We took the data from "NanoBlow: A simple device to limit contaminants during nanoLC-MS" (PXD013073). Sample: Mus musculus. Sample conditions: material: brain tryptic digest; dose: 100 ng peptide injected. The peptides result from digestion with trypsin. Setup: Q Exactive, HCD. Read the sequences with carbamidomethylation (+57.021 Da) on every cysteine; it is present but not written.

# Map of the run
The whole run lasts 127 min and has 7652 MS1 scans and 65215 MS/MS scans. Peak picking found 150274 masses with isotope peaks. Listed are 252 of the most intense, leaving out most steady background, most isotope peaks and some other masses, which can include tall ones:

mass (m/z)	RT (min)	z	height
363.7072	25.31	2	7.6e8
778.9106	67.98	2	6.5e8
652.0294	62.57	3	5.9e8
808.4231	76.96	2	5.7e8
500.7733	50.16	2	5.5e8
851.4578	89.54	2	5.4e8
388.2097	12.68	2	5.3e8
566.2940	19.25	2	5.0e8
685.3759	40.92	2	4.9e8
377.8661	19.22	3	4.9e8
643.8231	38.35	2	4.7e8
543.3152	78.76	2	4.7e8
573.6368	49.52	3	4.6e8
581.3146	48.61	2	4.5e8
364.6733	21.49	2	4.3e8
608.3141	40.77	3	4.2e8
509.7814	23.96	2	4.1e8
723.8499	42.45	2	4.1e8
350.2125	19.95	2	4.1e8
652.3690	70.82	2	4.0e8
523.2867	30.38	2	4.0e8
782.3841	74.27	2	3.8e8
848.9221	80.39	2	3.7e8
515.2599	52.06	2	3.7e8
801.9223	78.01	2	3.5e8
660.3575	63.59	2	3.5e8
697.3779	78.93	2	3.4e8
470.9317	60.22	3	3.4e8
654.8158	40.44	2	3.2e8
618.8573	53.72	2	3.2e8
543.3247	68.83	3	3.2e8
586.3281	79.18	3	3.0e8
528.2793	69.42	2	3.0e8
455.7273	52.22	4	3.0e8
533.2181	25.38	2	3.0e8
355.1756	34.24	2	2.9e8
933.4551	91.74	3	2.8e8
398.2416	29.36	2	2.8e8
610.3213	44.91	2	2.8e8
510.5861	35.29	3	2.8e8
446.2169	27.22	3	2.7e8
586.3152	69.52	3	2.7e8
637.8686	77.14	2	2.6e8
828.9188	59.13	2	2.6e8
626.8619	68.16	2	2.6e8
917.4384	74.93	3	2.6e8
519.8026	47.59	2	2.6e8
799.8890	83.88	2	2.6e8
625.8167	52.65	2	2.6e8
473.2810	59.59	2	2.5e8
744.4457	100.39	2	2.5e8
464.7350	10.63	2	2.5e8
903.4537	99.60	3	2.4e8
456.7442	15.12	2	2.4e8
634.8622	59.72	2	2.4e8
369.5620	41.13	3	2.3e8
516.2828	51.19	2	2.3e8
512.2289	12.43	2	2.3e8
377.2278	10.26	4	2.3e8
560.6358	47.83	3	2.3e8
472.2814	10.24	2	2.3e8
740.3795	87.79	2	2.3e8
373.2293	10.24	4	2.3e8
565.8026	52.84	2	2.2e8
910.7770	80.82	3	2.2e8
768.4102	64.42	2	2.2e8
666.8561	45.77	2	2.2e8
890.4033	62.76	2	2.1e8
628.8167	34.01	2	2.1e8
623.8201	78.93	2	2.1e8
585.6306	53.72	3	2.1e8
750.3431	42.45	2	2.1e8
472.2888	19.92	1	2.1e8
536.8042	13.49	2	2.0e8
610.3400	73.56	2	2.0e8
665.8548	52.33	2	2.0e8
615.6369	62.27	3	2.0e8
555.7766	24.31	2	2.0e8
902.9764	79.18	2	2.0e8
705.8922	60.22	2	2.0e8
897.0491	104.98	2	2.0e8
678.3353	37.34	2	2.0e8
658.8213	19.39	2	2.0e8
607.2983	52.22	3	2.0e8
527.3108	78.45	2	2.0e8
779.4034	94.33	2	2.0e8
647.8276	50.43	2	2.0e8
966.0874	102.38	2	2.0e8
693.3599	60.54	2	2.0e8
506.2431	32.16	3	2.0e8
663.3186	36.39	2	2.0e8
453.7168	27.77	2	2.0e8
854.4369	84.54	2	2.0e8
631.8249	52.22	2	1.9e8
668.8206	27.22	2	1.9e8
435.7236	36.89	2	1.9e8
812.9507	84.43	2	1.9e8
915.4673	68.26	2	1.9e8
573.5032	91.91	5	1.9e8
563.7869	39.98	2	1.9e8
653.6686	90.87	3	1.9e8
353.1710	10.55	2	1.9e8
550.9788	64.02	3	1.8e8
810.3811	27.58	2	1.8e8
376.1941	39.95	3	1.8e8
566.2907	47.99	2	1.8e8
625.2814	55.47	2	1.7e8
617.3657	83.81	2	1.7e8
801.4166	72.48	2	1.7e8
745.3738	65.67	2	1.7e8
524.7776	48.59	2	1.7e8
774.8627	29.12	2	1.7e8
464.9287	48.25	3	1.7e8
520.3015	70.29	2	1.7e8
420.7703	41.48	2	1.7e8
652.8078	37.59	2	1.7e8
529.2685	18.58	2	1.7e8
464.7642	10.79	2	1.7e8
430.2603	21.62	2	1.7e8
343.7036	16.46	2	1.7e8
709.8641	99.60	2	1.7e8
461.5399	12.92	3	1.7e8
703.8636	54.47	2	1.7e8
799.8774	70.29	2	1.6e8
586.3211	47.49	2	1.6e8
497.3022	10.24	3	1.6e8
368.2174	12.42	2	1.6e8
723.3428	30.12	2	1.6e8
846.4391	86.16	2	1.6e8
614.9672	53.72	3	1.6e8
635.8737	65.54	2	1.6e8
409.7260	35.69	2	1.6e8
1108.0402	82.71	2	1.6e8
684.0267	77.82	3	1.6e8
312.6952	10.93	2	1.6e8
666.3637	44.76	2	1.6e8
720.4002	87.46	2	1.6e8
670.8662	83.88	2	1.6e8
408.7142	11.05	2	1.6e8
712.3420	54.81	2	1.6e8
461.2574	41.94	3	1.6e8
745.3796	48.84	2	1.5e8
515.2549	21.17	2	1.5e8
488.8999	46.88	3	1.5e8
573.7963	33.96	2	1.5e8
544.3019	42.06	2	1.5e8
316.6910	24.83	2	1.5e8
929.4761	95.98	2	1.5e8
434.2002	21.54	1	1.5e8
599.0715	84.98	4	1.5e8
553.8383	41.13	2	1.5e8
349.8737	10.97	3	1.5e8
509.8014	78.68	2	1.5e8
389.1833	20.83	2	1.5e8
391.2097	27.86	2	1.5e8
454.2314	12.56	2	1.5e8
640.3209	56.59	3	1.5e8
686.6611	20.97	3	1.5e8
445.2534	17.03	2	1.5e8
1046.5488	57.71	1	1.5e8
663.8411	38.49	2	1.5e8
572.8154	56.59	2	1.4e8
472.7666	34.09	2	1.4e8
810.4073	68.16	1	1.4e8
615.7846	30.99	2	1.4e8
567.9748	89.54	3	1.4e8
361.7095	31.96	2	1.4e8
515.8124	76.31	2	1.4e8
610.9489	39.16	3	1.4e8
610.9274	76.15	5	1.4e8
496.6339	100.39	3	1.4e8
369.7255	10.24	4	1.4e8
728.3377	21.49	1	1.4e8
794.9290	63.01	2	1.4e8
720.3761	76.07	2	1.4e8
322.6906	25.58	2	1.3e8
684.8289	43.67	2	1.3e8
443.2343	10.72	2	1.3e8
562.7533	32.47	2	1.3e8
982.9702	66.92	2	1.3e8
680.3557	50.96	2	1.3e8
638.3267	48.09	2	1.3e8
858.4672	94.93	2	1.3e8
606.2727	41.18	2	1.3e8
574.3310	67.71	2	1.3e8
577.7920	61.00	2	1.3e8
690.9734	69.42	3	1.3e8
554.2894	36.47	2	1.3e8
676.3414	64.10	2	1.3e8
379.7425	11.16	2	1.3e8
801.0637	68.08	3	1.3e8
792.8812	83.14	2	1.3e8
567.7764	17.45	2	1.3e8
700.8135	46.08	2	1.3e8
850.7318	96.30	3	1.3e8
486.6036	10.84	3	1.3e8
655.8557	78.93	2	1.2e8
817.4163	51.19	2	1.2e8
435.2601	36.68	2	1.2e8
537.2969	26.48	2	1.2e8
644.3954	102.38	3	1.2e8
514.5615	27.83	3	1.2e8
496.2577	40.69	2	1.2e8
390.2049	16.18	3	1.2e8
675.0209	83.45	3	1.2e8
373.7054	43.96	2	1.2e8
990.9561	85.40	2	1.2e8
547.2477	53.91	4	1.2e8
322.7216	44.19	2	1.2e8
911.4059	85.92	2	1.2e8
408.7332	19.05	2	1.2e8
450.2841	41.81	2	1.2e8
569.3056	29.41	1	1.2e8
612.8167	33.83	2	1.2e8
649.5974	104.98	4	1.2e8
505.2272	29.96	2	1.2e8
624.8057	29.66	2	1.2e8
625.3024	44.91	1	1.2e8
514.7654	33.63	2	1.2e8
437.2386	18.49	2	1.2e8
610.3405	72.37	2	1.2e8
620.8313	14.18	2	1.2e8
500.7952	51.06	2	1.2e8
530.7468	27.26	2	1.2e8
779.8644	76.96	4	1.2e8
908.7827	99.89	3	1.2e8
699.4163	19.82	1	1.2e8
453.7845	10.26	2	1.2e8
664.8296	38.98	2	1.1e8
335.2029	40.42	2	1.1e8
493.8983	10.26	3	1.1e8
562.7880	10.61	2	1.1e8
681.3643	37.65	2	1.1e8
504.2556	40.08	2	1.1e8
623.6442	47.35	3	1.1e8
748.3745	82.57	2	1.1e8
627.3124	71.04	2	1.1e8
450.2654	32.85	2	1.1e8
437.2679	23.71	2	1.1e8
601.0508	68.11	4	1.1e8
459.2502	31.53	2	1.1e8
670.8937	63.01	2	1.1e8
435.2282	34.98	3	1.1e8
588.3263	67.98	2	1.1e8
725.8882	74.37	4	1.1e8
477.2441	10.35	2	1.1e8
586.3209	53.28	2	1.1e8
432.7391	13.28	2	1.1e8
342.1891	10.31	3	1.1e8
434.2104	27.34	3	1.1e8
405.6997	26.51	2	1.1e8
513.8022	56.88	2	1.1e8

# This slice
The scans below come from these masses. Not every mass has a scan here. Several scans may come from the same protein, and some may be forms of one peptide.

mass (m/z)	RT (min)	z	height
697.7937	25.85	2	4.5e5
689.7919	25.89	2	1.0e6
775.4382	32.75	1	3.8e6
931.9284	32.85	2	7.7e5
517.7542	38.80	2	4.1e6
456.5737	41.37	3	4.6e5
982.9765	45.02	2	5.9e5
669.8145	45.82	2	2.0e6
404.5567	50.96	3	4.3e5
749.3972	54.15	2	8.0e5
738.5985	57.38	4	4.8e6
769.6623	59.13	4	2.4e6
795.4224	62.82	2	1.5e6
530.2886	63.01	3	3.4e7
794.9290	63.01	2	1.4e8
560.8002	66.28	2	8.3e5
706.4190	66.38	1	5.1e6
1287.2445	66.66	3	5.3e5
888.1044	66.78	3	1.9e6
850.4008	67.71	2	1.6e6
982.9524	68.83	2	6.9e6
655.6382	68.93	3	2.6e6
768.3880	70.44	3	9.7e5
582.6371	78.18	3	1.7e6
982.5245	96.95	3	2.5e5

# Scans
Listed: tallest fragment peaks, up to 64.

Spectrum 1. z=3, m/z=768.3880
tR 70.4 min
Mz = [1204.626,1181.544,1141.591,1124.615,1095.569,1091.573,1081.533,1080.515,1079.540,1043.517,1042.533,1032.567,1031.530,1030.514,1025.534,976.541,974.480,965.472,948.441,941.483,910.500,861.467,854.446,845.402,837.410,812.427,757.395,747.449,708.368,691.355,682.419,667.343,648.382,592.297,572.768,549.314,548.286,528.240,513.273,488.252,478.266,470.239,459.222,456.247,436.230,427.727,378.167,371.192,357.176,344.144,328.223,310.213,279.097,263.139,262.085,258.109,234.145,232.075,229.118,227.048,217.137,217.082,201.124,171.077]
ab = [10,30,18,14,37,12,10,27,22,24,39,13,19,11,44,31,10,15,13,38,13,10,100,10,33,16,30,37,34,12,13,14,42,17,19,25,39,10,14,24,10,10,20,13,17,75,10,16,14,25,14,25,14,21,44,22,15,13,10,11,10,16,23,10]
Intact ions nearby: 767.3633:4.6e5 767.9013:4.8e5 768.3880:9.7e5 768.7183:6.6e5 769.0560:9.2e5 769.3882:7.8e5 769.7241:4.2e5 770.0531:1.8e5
Fragment annotation: y7 at 757.395, y8 +P at 854.446, y8^2+ at 427.727, y9 +S at 941.483, y10 +T at 1042.533, y11 +V at 1141.591, b2 +TC at 262.085, y8-NH3 at 837.410
ID: TCPSISSAISSAVTSPPVGNQSR (fairly confident, 90%)
From: Calcium-transporting ATPase (Atp2b4, E9Q828)

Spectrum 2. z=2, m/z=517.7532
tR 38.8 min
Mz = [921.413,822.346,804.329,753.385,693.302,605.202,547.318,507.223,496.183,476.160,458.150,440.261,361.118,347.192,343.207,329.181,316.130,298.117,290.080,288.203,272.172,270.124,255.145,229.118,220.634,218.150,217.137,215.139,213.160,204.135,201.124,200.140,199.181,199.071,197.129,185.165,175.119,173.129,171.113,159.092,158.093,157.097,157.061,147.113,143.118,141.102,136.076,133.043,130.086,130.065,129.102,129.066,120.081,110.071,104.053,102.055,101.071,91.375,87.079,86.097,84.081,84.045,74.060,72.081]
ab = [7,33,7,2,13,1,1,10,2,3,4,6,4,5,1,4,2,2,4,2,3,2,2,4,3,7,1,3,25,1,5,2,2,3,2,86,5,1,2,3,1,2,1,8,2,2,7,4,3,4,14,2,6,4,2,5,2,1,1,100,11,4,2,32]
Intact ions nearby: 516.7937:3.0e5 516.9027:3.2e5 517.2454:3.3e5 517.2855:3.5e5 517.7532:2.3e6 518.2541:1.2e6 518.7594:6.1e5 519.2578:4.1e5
Fragment annotation: y1 +K at 147.113, y2 +A at 218.150, y3 +E at 347.192, y4 +C at 507.223, y5 +W at 693.302, y6 +E at 822.346, y7 +V at 921.413, b2 +LV at 213.160, y1-H2O at 129.102, y1-NH3 at 130.086, y2-H2O at 200.140, y2-NH3 at 201.124, y3-H2O at 329.181, y6-H2O at 804.329, a2 at 185.165, VE internal at 229.118, CE internal at 290.080, EW-H2O internal at 298.117, EW internal at 316.130, CEA internal at 361.118, EWC-H2O internal at 458.150, EWC internal at 476.160, EWCE internal at 605.202, V immonium at 72.081, E-H2O immonium at 84.045, K-NH3 immonium at 84.081, L/I immonium at 86.097, E immonium at 102.055, C(cam) immonium at 133.043, W immonium at 159.092
ID: LVEWCEAK (confident, 99%)
From: Rap1 GTPase-GDP dissociation stimulator 1 (Rap1gds1, E9Q912)

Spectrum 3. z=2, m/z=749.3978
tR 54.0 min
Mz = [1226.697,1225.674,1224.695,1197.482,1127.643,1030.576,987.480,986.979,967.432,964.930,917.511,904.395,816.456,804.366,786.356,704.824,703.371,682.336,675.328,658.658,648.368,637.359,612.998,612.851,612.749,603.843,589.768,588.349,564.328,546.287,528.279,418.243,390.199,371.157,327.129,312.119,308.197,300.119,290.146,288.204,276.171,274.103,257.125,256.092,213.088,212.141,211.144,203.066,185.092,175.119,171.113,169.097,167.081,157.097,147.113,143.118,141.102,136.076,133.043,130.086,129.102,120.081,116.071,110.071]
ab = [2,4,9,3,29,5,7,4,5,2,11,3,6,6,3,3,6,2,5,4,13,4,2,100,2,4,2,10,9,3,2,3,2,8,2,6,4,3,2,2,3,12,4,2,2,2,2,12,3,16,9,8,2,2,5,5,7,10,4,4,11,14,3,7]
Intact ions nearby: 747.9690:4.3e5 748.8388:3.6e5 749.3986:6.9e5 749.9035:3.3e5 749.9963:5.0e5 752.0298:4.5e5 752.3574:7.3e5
Fragment annotation: y1 +R at 175.119, y2 +D at 290.146, y3 +K at 418.243, y5 +GI at 588.349, y6 +D at 703.371, y7 +L at 816.456, y8 +T at 917.511, y9 +L at 1030.576, y10 +P at 1127.643, y10^2+ at 564.328, y11 +P at 1224.695, y11^2+ at 612.851, y12^2+ +A at 648.368, b2 +SD at 203.066, b3 +A at 274.103, b4 +P at 371.157, b7 +PLT at 682.336, y11-H2O^2+ at 603.843, b3-H2O at 256.092, AP-CO internal at 141.102, GI-CO internal at 143.118, AP internal at 169.097, GI internal at 171.113, PL internal at 211.144, PPL internal at 308.197, PPLTLD internal at 637.359
ID: SDAPPLTLDGIKDR (confident, 99%)
From: Acyl carrier protein, mitochondrial (Ndufab1, Q9CR21)

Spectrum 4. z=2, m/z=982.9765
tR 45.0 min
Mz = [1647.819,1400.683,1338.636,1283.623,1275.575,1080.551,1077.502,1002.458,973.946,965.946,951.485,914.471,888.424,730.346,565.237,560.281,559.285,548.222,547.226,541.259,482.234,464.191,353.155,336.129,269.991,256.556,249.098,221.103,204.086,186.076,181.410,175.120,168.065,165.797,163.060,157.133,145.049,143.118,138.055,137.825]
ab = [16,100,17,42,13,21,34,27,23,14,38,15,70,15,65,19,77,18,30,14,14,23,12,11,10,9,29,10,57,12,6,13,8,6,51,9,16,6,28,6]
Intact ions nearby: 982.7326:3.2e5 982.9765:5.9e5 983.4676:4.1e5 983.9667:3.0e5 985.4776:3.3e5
Fragment annotation: y1 +R at 175.120, y5 at 559.285, y8 +PTM at 888.424, y9 +N at 1002.458, y13 at 1400.683, b2 +[Gln->pyro-Glu]-QH at 249.098, b3 +S at 336.129, b4 +Q at 464.191, b5 +T at 565.237, b9^2+ at 482.234, b10 +N at 1077.502, b12 +PT at 1275.575, b5-H2O at 547.226, a2 at 221.103, precursor-H2O^2+ at 973.946, HSQ internal at 353.155
ID: [Gln->pyro-Glu]-QHSQTPSTLNPTMPASER (fairly confident, 90%)
From: Ras/Rap GTPase-activating protein SynGAP (Syngap1, F6SEU4)

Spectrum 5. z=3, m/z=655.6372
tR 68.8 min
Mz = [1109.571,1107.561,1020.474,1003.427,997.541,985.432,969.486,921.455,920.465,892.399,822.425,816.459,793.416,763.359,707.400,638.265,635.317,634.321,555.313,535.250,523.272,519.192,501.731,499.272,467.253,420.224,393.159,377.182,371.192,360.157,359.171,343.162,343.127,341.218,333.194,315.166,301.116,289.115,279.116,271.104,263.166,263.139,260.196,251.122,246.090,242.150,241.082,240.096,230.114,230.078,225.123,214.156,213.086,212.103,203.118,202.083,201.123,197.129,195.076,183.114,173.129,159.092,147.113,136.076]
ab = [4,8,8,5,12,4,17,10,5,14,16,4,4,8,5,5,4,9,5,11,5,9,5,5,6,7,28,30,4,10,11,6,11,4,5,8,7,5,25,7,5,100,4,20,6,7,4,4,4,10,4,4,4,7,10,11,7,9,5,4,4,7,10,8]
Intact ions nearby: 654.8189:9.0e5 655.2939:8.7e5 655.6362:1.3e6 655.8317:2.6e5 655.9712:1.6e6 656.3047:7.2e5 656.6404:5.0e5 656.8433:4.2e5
Fragment annotation: y1 +K at 147.113, y2 +W at 333.194, y3 +S at 420.224, y4 +D at 535.250, y5 +V at 634.321, y6 +E at 763.359, y7 +E at 892.399, y8 +Q at 1020.474, b2 +QL at 242.150, b3 +E at 371.192, b5 +LA at 555.313, y8-NH3 at 1003.427, y8-H2O^2+ at 501.731, b2-NH3 at 225.123, b4-NH3 at 467.253, a2 at 214.156, W immonium at 159.092
ID: QLELACETQEEVDSWK (confident, 99%)
From: Dynamin-1 (Dnm1, P39053)

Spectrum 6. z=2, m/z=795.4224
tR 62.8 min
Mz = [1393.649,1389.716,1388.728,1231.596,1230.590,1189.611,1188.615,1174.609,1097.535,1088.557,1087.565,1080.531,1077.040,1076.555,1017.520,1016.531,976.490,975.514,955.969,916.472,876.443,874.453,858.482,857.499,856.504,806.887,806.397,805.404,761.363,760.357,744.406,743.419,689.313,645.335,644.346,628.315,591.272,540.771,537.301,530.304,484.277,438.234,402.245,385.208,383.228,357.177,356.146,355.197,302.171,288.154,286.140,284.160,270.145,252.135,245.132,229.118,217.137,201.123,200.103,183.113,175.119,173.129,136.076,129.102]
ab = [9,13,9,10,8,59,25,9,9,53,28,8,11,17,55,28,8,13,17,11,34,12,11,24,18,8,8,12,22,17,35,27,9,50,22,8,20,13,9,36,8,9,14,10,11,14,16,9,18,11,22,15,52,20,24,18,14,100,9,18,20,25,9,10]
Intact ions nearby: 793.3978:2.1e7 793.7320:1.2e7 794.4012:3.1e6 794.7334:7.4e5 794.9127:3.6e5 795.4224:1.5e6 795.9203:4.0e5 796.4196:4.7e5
Fragment annotation: y1 +R at 175.119, y3 +NL at 402.245, y4 +Q at 530.304, y5 +N[Deamidated] at 645.335, y6 +V at 744.406, y7 +L at 857.499, y8 +C at 1017.520, y9 +A at 1088.557, y10 +T at 1189.611, y12 +SL at 1389.716, b2 +VT at 201.123, b3 +S at 288.154, b11 at 1188.615, y5-NH3 at 628.315, b2-H2O at 183.113, b3-H2O at 270.145, b4-H2O at 383.228, b5-H2O at 484.277, a2 at 173.129, TSL-H2O internal at 284.160, TSL internal at 302.171
ID: VTSLTACLVN[Deamidated]QNLR (fairly confident, 90%) or VTSLTACLVNQ[Deamidated]NLR (doubtful, 5%)
Localization is not certain.
From: Thy-1 membrane glycoprotein (Thy1, P01831)

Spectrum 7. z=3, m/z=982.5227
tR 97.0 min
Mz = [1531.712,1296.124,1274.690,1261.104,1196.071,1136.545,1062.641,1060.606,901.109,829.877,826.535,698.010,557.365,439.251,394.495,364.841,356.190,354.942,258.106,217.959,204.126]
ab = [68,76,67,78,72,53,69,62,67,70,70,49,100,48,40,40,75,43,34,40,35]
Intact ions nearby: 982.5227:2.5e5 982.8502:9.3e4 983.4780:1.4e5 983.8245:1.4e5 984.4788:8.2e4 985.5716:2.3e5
Fragment annotation: y5 at 557.365, y8 +GVI at 826.535, y10 +SM[Oxidation] at 1060.606, b4 at 356.190, b15^2+ at 829.877
ID: ALGNICYDSHSLQAQLISM[Oxidation]GVIPTLVK isolated at M+1 (tentative, 60%)
From: a variant or close relative of Rap1 GTPase-GDP dissociation stimulator 1 (Rap1gds1, E9Q912), if the peptide is right

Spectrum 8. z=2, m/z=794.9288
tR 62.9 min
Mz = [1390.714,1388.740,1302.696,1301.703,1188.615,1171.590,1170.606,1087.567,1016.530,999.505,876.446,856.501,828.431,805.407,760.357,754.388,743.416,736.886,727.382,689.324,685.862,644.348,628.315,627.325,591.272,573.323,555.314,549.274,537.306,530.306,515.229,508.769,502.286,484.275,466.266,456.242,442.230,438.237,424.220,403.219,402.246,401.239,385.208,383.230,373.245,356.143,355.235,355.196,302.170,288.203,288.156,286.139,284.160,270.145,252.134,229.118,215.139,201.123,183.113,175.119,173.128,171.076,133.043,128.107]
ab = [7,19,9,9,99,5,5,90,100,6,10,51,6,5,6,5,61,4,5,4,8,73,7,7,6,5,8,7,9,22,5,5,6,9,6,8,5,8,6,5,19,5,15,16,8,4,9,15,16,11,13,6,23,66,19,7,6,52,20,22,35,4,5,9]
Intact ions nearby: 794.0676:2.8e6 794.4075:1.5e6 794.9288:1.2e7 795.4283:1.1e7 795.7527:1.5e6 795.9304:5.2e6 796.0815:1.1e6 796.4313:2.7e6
Against scan 6, this peptide measures about 0.99 Da lighter. The peaks in common include that scan's b2, b3, y1, y3 and y4. Moved by the same mass: scan 6's y5 to 644.348, y6 to 743.416, y7 to 856.501, y8 to 1016.530, y9 to 1087.567.
Fragment annotation: y1 +R at 175.119, y2 +L at 288.203, y3 +N at 402.246, y4 +Q at 530.306, y5 +N at 644.348, y6 +V at 743.416, y7 +L at 856.501, y8 +C at 1016.530, y8^2+ at 508.769, y9 +A at 1087.567, y10 +T at 1188.615, y11 +L at 1301.703, y12 +S at 1388.740, b2 +VT at 201.123, b3 +S at 288.156, b4 +L at 401.239, b5 +T at 502.286, b6 +A at 573.323, y5-NH3 at 627.325, y8-NH3 at 999.505, y10-NH3 at 1171.590, y12-H2O^2+ at 685.862, y13-NH3^2+ at 736.886, b2-H2O at 183.113, b3-H2O at 270.145, b4-H2O at 383.230, b5-H2O at 484.275, b6-H2O at 555.314, b8-H2O at 828.431, a2 at 173.128, a4 at 373.245, LT internal at 215.139, TSL-H2O internal at 284.160, TSL internal at 302.170, TSLT internal at 403.219, C(cam) immonium at 133.043, y11 13C at 1302.696
ID: VTSLTACLVNQNLR (confident, 99%)
From: Thy-1 membrane glycoprotein (Thy1, P01831)

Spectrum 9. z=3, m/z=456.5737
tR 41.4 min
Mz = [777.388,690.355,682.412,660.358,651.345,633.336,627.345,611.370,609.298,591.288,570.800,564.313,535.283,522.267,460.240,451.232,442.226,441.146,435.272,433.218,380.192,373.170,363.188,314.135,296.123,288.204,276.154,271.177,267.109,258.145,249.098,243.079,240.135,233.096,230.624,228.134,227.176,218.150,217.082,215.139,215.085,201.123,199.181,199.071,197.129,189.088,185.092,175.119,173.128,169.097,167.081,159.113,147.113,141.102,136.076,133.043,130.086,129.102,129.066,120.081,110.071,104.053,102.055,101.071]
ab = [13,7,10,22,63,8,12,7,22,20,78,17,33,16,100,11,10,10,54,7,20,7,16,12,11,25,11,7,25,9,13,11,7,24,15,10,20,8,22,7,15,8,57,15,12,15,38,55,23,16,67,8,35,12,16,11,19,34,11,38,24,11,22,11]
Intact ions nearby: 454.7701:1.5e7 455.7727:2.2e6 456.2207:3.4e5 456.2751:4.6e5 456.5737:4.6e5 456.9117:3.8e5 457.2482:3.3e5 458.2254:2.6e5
Fragment annotation: y1 +K at 147.113, y2 +E at 276.154, y3 +S at 363.188, y4 +P at 460.240, y4^2+ at 230.624, y6 +SI at 660.358, b2 +EH at 267.109, b3 +I at 380.192, b4 +A at 451.232, b5 +A at 522.267, b6 +S at 609.298, y1-H2O at 129.102, y1-NH3 at 130.086, y2-H2O at 258.145, y4-H2O at 442.226, b2-H2O at 249.098, b4-H2O at 433.218, b6-H2O at 591.288, b7-H2O at 690.355, b8-H2O at 777.388, a1 at 102.055, PSE-H2O internal at 296.123, PSE internal at 314.135, H immonium at 110.071
ID: EHIAASVSIPSEK (fairly confident, 90%)
From: Large proline-rich protein BAG6 (Bag6, Q9Z1R2)

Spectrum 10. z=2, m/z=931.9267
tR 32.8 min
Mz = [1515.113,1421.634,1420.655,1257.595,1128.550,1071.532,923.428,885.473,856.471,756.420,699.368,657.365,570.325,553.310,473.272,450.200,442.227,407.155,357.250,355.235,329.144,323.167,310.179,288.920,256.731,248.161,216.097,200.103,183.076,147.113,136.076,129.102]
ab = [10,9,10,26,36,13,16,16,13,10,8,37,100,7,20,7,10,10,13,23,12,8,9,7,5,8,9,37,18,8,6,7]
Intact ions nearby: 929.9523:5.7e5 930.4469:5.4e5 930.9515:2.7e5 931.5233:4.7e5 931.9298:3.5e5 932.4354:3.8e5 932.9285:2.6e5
Fragment annotation: y1 +K at 147.113, y2 +T at 248.161, y4 +PQ at 473.272, y5 +P at 570.325, y6 +S at 657.365, y7 +V at 756.420, y8 +E at 885.473, y10 +GE at 1071.532, y11 +G at 1128.550, y12 +E at 1257.595, y13 +Y at 1420.655, b2 +AQ at 200.103, b3 +E at 329.144, y1-H2O at 129.102, b2-NH3 at 183.076, ENY internal at 407.155, Y immonium at 136.076
ID: AQENYEGGEEVSPPQTK (confident, 99%)
From: Ubiquitin carboxyl-terminal hydrolase 9X (Usp9x, P70398)

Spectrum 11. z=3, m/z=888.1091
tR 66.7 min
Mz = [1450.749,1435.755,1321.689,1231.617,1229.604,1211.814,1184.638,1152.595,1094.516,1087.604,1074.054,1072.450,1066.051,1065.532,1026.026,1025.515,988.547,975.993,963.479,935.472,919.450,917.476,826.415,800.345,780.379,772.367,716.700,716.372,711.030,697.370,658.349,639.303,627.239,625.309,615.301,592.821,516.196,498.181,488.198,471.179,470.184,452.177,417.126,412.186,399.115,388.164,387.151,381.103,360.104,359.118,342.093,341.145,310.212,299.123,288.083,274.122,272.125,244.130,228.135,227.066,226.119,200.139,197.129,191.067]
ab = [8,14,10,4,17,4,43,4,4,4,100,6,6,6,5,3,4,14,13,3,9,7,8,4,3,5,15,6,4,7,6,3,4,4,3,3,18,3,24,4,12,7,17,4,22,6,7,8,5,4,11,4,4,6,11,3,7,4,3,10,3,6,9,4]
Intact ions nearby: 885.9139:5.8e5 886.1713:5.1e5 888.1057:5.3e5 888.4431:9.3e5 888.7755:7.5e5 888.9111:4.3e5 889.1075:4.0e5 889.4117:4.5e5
Fragment annotation: y8 at 917.476, y10 +AV at 1087.604, y11 +P at 1184.638, y11^2+ at 592.821, y12 +H at 1321.689, y13 +E at 1450.749, y16^2+ +CQV at 919.450, y17^2+ +I at 975.993, y18^2+ +V at 1025.515, y19^2+ +P at 1074.054, b3 +EDD at 360.104, b4 +G at 417.126, b5 +V at 516.196, y19-NH3^2+ at 1065.532, b2-H2O at 227.066, b3-H2O at 342.093, b4-H2O at 399.115, b5-H2O at 498.181, a5 at 488.198, VP internal at 197.129, QV-CO internal at 200.139, QV internal at 228.135, DGV internal at 272.125, IC internal at 274.122, DDG internal at 288.083, PVI internal at 310.212, DDGV internal at 387.151, CQV internal at 388.164, PVICQV internal at 697.370, y18^2+ 13C at 1026.026
ID: EDDGVPVICQVEHPAVTGNLQTQR (fairly confident, 90%)
From: Cell adhesion molecule 1 (Cadm1, Q8R5M8)

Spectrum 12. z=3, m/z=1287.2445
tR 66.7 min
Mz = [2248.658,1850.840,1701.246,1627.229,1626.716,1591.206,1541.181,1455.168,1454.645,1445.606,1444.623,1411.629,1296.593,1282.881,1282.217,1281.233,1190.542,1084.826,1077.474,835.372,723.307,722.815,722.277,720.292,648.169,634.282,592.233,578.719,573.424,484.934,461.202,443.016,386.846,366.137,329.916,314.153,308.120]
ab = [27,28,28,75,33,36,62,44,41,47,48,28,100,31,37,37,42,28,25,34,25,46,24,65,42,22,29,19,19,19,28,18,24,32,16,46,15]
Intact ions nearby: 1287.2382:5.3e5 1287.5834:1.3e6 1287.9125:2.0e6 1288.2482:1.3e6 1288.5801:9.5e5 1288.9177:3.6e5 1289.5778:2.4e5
Fragment annotation: y4 at 592.233, y5 +Q at 720.292, y12 at 1444.623, y12^2+ at 722.815, y14^2+ +PK at 835.372, y22^2+ at 1190.542, y24^2+ +PN[Deamidated] at 1296.593, y27^2+ +STQ at 1454.645, y30^2+ +TGD at 1591.206, y31^2+ +A at 1626.716, b4 at 461.202, b3-H2O at 314.153, precursor-H2O^3+ at 1281.233, y31^2+ 13C at 1627.229
ID: MSLEFATGDSTQPN[Deamidated]GGLSHTGTPKPPGVQMDQPCCR (leaning, 80%)
From: Endophilin-A1 (Sh3gl2, Q62420), if the peptide is right

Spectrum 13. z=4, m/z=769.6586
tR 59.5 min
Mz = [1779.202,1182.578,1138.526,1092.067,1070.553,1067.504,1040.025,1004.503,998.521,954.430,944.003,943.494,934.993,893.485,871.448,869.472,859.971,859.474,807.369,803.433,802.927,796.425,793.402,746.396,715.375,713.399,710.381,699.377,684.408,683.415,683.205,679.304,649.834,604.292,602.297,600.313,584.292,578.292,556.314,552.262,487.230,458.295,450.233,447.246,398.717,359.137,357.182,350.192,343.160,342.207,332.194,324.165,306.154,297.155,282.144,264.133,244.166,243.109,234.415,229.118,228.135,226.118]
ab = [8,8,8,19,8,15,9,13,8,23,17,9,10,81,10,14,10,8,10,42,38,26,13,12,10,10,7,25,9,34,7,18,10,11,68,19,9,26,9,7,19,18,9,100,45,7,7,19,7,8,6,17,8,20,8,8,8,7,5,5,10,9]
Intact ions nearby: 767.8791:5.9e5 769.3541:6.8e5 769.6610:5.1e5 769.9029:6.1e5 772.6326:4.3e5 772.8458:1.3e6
Fragment annotation: y7 at 699.377, y7^2+ at 350.192, y8 +P at 796.425, y8^2+ at 398.717, y9 +P at 893.485, y9^2+ at 447.246, b3 +VSH at 324.165, b4 +Y at 487.230, b5 +I at 600.313, b6 +I at 713.399, b11^2+ at 578.292, b15^2+ at 802.927, b18^2+ +PPS at 943.494, b21^2+ +PAQ[Deamidated] at 1092.067, y10-H2O at 1004.503, b3-H2O at 306.154, b18-NH3^2+ at 934.993, IN internal at 228.135, PPS-H2O internal at 264.133, PPS internal at 282.144, PPSPA internal at 450.233, b15^2+ 13C at 803.433, b18^2+ 13C at 944.003
ID: VSHYIINSSGPRPPVPPSPAQ[Deamidated]PPPGVSPSR (doubtful, 30%) or VSHYIIN[Deamidated]SSGPRPPVPPSPAQPPPGVSPSR (doubtful, 5%)
Localization is not certain.
From: Adapter molecule crk (Crk, Q64010), if the peptide is right

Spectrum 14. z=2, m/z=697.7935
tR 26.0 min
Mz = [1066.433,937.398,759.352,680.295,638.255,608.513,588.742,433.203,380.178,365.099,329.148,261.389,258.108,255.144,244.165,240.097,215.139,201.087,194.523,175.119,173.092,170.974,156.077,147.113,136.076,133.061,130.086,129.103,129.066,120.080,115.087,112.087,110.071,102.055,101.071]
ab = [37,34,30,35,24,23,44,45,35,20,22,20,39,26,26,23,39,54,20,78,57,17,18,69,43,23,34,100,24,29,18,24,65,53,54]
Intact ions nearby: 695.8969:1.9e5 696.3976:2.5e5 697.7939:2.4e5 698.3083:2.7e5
Fragment annotation: y1 +R at 175.119, y3 +EE at 433.203, y7 at 937.398, y8 +E at 1066.433, b2 +AE at 201.087, b3 +Q at 329.148, y9-H2O^2+ at 588.742, a2 at 173.092, Q immonium at 101.071, E immonium at 102.055, R-NH3 immonium at 112.087
ID: AEQEEM[Oxidation]EVEER (confident, 99%)
From: Phosphatidylinositol 5-phosphate 4-kinase type-2 beta (Pip4k2b, Q80XI4)

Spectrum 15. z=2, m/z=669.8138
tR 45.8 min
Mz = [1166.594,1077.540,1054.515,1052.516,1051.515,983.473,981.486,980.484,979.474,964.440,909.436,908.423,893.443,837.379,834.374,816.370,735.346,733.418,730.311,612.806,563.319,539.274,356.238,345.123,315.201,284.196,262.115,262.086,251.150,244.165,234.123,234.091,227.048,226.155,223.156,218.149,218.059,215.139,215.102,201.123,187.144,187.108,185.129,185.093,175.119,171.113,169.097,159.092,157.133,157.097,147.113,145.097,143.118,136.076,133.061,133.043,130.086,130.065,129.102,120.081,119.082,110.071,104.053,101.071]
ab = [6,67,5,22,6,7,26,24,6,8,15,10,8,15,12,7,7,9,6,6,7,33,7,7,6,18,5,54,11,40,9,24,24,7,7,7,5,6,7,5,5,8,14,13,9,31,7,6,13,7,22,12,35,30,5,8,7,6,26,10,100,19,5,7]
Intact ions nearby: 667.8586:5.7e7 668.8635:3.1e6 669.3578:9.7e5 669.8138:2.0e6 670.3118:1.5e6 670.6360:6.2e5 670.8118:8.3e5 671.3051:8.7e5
Fragment annotation: y1 +K at 147.113, y2 +P at 244.165, y3 +A at 315.201, y5 +TF at 563.319, y7 +GI at 733.418, y9 +SC at 980.484, y10 +P at 1077.540, y10^2+ at 539.274, b2 +TC at 262.086, y1-H2O at 129.102, y1-NH3 at 130.086, y2-H2O at 226.155, a2 at 234.091, CPS internal at 345.123, F immonium at 120.081, C(cam) immonium at 133.043, y9 13C at 981.486
ID: TCPSCGITFAPK (confident, 99%)
From: Adenylate cyclase type 9 (Adcy9, P51830)

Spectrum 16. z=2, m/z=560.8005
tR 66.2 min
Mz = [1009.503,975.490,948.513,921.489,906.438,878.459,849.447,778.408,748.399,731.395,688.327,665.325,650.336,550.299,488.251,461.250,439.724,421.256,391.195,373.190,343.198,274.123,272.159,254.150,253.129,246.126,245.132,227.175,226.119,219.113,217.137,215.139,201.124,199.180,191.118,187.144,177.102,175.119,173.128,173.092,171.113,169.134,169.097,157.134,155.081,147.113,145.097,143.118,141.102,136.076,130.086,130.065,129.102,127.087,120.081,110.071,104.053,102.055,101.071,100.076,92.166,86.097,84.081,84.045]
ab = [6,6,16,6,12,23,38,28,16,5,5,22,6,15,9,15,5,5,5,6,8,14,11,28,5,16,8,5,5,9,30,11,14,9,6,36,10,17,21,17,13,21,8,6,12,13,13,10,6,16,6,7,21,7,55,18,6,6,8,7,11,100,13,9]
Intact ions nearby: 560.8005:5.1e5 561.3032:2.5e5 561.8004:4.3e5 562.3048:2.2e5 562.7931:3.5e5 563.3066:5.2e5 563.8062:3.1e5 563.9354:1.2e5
Fragment annotation: y1 +R at 175.119, y3 +VF at 421.256, y4 +E at 550.299, y5 +D at 665.325, y6 +L at 778.408, y7 +A at 849.447, y8 +V at 948.513, b2 +AT at 173.092, b3 +V at 272.159, b4 +A at 343.198, b2-H2O at 155.081, b3-H2O at 254.150, a2 at 145.097, VA-CO internal at 143.118, VA internal at 171.113, TV-CO internal at 173.128, TV internal at 201.124, E-H2O immonium at 84.045, L/I immonium at 86.097, E immonium at 102.055, F immonium at 120.081
ID: ATVALDEVFR (confident, 99%)
From: Rab11 family-interacting protein 5 (Rab11fip5, Q8R361)

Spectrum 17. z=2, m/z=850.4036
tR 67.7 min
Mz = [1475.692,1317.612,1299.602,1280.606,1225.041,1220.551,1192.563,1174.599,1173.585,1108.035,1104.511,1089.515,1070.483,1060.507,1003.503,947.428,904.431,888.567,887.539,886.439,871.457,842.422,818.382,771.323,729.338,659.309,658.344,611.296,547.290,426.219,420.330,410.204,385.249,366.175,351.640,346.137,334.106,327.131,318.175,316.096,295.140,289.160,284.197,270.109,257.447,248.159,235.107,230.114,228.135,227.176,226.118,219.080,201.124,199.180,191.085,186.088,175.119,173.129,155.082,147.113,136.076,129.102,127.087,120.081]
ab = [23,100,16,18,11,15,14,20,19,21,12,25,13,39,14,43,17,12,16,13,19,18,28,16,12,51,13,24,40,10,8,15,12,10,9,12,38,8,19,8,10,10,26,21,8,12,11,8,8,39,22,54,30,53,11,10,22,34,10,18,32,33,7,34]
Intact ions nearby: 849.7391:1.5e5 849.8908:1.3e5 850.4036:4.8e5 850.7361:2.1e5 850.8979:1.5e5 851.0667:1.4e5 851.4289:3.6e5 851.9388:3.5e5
Fragment annotation: y1 +R at 175.119, y6 at 658.344, y7 +C at 818.382, y8 +E at 947.428, y9 +L at 1060.507, y10 +L at 1173.585, b2 +FS at 235.107, b3-H2O at 346.137, F immonium at 120.081, Y immonium at 136.076, y10 13C at 1174.599
ID: FSEYLLECPSAEVR (confident, 98%)
From: Ubiquitin carboxyl-terminal hydrolase 9X (Usp9x, P70398)

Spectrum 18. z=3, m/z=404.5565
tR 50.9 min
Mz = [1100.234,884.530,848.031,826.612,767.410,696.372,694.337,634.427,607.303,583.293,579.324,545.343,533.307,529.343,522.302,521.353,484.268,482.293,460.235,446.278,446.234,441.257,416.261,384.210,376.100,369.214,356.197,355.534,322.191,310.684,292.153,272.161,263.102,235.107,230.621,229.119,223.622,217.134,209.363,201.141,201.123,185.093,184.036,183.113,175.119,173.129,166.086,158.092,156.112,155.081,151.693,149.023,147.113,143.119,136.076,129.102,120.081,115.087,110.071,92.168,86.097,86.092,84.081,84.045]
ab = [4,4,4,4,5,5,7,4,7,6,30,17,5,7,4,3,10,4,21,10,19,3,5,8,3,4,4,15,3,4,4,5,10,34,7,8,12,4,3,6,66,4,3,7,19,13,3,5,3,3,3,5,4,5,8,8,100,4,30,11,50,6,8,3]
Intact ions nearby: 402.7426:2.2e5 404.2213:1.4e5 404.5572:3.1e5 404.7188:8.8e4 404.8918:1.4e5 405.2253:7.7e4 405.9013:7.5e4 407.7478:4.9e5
Fragment annotation: y1 +R at 175.119, y4 +PSS at 446.234, y4^2+ at 223.622, y5 +H at 583.293, y5^2+ at 292.153, y6 +L at 696.372, y7 +A at 767.410, y7^2+ at 384.210, y9^2+ +SL at 484.268, y10^3+ +P at 355.534, y1-NH3 at 158.092, a2 at 217.134, SL-CO internal at 173.129, SL-H2O internal at 183.113, PS internal at 185.093, SL internal at 201.123, SLA internal at 272.161, PSLA internal at 369.214, PSLAL internal at 482.293, L/I immonium at 86.097, H immonium at 110.071, F immonium at 120.081
ID: FPSLALHPSSR (confident, 99%)
From: Phosphatidylinositol 4,5-bisphosphate 5-phosphatase A (Inpp5j, P59644)

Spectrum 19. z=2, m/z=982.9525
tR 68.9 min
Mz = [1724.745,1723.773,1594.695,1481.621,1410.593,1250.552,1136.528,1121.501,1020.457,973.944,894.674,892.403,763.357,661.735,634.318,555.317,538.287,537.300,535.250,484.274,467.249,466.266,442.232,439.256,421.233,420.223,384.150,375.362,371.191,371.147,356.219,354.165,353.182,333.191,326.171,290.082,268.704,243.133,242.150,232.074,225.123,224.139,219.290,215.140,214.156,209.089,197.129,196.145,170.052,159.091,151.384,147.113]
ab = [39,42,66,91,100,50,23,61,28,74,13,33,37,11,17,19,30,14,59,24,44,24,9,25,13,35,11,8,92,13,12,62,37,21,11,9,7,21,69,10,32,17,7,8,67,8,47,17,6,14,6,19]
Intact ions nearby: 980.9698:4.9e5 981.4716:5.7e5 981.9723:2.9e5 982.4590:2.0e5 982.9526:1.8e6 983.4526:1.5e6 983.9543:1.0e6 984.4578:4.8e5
The same neutral mass as scan 5, in a different charge state and at about the same time. Shared peaks include scan 5's y1, y2, y3, y4, y5, y6, y7 and y8.
Fragment annotation: y1 +K at 147.113, y2 +W at 333.191, y3 +S at 420.223, y4 +D at 535.250, y5 +V at 634.318, y6 +E at 763.357, y7 +E at 892.403, y8 +Q at 1020.457, y9 +T at 1121.501, y10 +E at 1250.552, y11 +C at 1410.593, y12 +A at 1481.621, y13 +L at 1594.695, b2 +QL at 242.150, b3 +E at 371.191, b4 +L at 484.274, b5 +A at 555.317, b2-H2O at 224.139, b2-NH3 at 225.123, b3-H2O at 353.182, b3-NH3 at 354.165, b4-H2O at 466.266, b4-NH3 at 467.249, b5-H2O at 537.300, b5-NH3 at 538.287, a2 at 214.156, precursor-H2O^2+ at 973.944, LE-CO internal at 215.140, AC internal at 232.074, LE internal at 243.133, CE internal at 290.082, LEL internal at 356.219, W immonium at 159.091
ID: QLELACETQEEVDSWK (confident, 99%)
From: Dynamin-1 (Dnm1, P39053)

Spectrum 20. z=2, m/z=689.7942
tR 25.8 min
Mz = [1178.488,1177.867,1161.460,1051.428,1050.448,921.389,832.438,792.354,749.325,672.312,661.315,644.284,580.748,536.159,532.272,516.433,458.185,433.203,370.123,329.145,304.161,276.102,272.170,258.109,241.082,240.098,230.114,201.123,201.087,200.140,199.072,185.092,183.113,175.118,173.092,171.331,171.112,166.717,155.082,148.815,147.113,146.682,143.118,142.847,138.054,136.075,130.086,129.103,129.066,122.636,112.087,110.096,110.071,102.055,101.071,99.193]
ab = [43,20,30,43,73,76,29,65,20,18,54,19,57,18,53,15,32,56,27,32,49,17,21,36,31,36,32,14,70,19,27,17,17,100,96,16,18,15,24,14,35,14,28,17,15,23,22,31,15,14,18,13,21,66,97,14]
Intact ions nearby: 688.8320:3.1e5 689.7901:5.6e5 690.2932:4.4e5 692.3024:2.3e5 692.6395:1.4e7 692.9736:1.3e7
Relative to scan 14, the neutral mass is about 16.00 Da lighter. Shared peaks include that scan's b2, b3, y1 and y3. Moved by the same mass: scan 14's y7 to 921.389.
Fragment annotation: y1 +R at 175.118, y2 +E at 304.161, y3 +E at 433.203, y4 +V at 532.272, y5 +E at 661.315, y6 +M at 792.354, y7 +E at 921.389, y9 +QE at 1178.488, b2 +AE at 201.087, b3 +Q at 329.145, b4 +E at 458.185, y5-NH3 at 644.284, y9-NH3 at 1161.460, y9-H2O^2+ at 580.748, a2 at 173.092, EQ-CO internal at 230.114, EQ-H2O internal at 240.098, EQ internal at 258.109, Q immonium at 101.071, E immonium at 102.055, R-NH3 immonium at 112.087
ID: AEQEEMEVEER (confident, 99%)
From: Phosphatidylinositol 5-phosphate 4-kinase type-2 beta (Pip4k2b, Q80XI4)

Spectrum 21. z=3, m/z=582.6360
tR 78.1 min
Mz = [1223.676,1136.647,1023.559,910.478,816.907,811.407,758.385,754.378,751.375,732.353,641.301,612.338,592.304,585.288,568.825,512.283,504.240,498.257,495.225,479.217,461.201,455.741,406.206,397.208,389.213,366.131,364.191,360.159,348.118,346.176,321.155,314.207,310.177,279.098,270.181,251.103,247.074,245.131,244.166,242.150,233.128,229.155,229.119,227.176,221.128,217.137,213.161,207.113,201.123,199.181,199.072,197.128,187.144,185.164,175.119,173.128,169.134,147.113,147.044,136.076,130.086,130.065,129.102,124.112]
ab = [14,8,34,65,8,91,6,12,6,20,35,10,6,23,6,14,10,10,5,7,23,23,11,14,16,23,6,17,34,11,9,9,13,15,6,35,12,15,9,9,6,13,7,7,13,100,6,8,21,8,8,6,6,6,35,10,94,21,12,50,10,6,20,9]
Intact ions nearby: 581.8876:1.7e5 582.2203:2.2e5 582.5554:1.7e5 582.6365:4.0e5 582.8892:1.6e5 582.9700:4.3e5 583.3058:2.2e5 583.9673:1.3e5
Fragment annotation: y1 +R at 175.119, y3 +VD at 389.213, y4 +D at 504.240, y5 +H at 641.301, y5^2+ at 321.155, y6 +I at 754.378, y7 +G at 811.407, y7^2+ at 406.206, y8 +V at 910.478, y8^2+ at 455.741, y9 +L at 1023.559, y9^2+ at 512.283, y10 +L at 1136.647, y10^2+ at 568.825, y11 +S at 1223.676, y11^2+ at 612.338, y14^2+ +MDY at 816.907, b2 +IM at 245.131, b3 +D at 360.159, a2 at 217.137, SL-CO internal at 173.128, LV-CO internal at 185.164, LL-CO internal at 199.181, SL internal at 201.123, LV internal at 213.161, LL internal at 227.176, MD internal at 247.074, YS internal at 251.103, LVG internal at 270.181, DY internal at 279.098, SLL internal at 314.207, DYS-H2O internal at 348.118, DYS internal at 366.131, DYSL internal at 479.217, Y immonium at 136.076
ID: IMDYSLLVGIHDVDR (confident, 99%)
From: Phosphatidylinositol 5-phosphate 4-kinase type-2 beta (Pip4k2b, Q80XI4)

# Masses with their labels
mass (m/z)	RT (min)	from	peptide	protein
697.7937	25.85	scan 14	AEQEEM[Oxidation]EVEER	Pip4k2b
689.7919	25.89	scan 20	AEQEEMEVEER	Pip4k2b
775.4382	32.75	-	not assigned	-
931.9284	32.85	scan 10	AQENYEGGEEVSPPQTK	Usp9x
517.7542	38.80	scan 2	LVEWCEAK	Rap1gds1
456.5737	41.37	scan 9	EHIAASVSIPSEK	Bag6
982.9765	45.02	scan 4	[Gln->pyro-Glu]-QHSQTPSTLNPTMPASER	Syngap1
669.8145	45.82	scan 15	TCPSCGITFAPK	Adcy9
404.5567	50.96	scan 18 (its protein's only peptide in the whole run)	FPSLALHPSSR	Inpp5j (rests on one peptide)
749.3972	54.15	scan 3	SDAPPLTLDGIKDR	Ndufab1
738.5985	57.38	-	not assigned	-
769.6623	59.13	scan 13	VSHYIINSSGPRPPVPPSPAQ[Deamidated]PPPGVSPSR (only a guess)	Crk, if the peptide is right
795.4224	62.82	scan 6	VTSLTACLVN[Deamidated]QNLR (site uncertain)	Thy1
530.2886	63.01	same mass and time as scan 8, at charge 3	VTSLTACLVNQNLR	Thy1
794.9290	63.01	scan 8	VTSLTACLVNQNLR	Thy1
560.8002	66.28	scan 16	ATVALDEVFR	Rab11fip5
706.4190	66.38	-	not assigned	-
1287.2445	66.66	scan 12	MSLEFATGDSTQPN[Deamidated]GGLSHTGTPKPPGVQMDQPCCR (uncertain)	Sh3gl2, if the peptide is right
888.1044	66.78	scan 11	EDDGVPVICQVEHPAVTGNLQTQR	Cadm1
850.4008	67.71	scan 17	FSEYLLECPSAEVR	Usp9x
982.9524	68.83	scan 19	QLELACETQEEVDSWK	Dnm1
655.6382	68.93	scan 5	QLELACETQEEVDSWK	Dnm1
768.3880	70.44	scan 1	TCPSISSAISSAVTSPPVGNQSR	Atp2b4
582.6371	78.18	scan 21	IMDYSLLVGIHDVDR	Pip4k2b
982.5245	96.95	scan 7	ALGNICYDSHSLQAQLISM[Oxidation]GVIPTLVK isolated at M+1 (uncertain)	a variant or close relative of Rap1gds1, if the peptide is right

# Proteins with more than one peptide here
- Scans 10 and 17: 2 peptides of Ubiquitin carboxyl-terminal hydrolase 9X (Usp9x, P70398). These scans cover residues 2100-2113 and 2536-2552 of its 2559 residues.
- Scans 14, 20 and 21: 2 peptides of Phosphatidylinositol 5-phosphate 4-kinase type-2 beta (Pip4k2b, Q80XI4). These scans cover residues 276-301 of its 416 residues.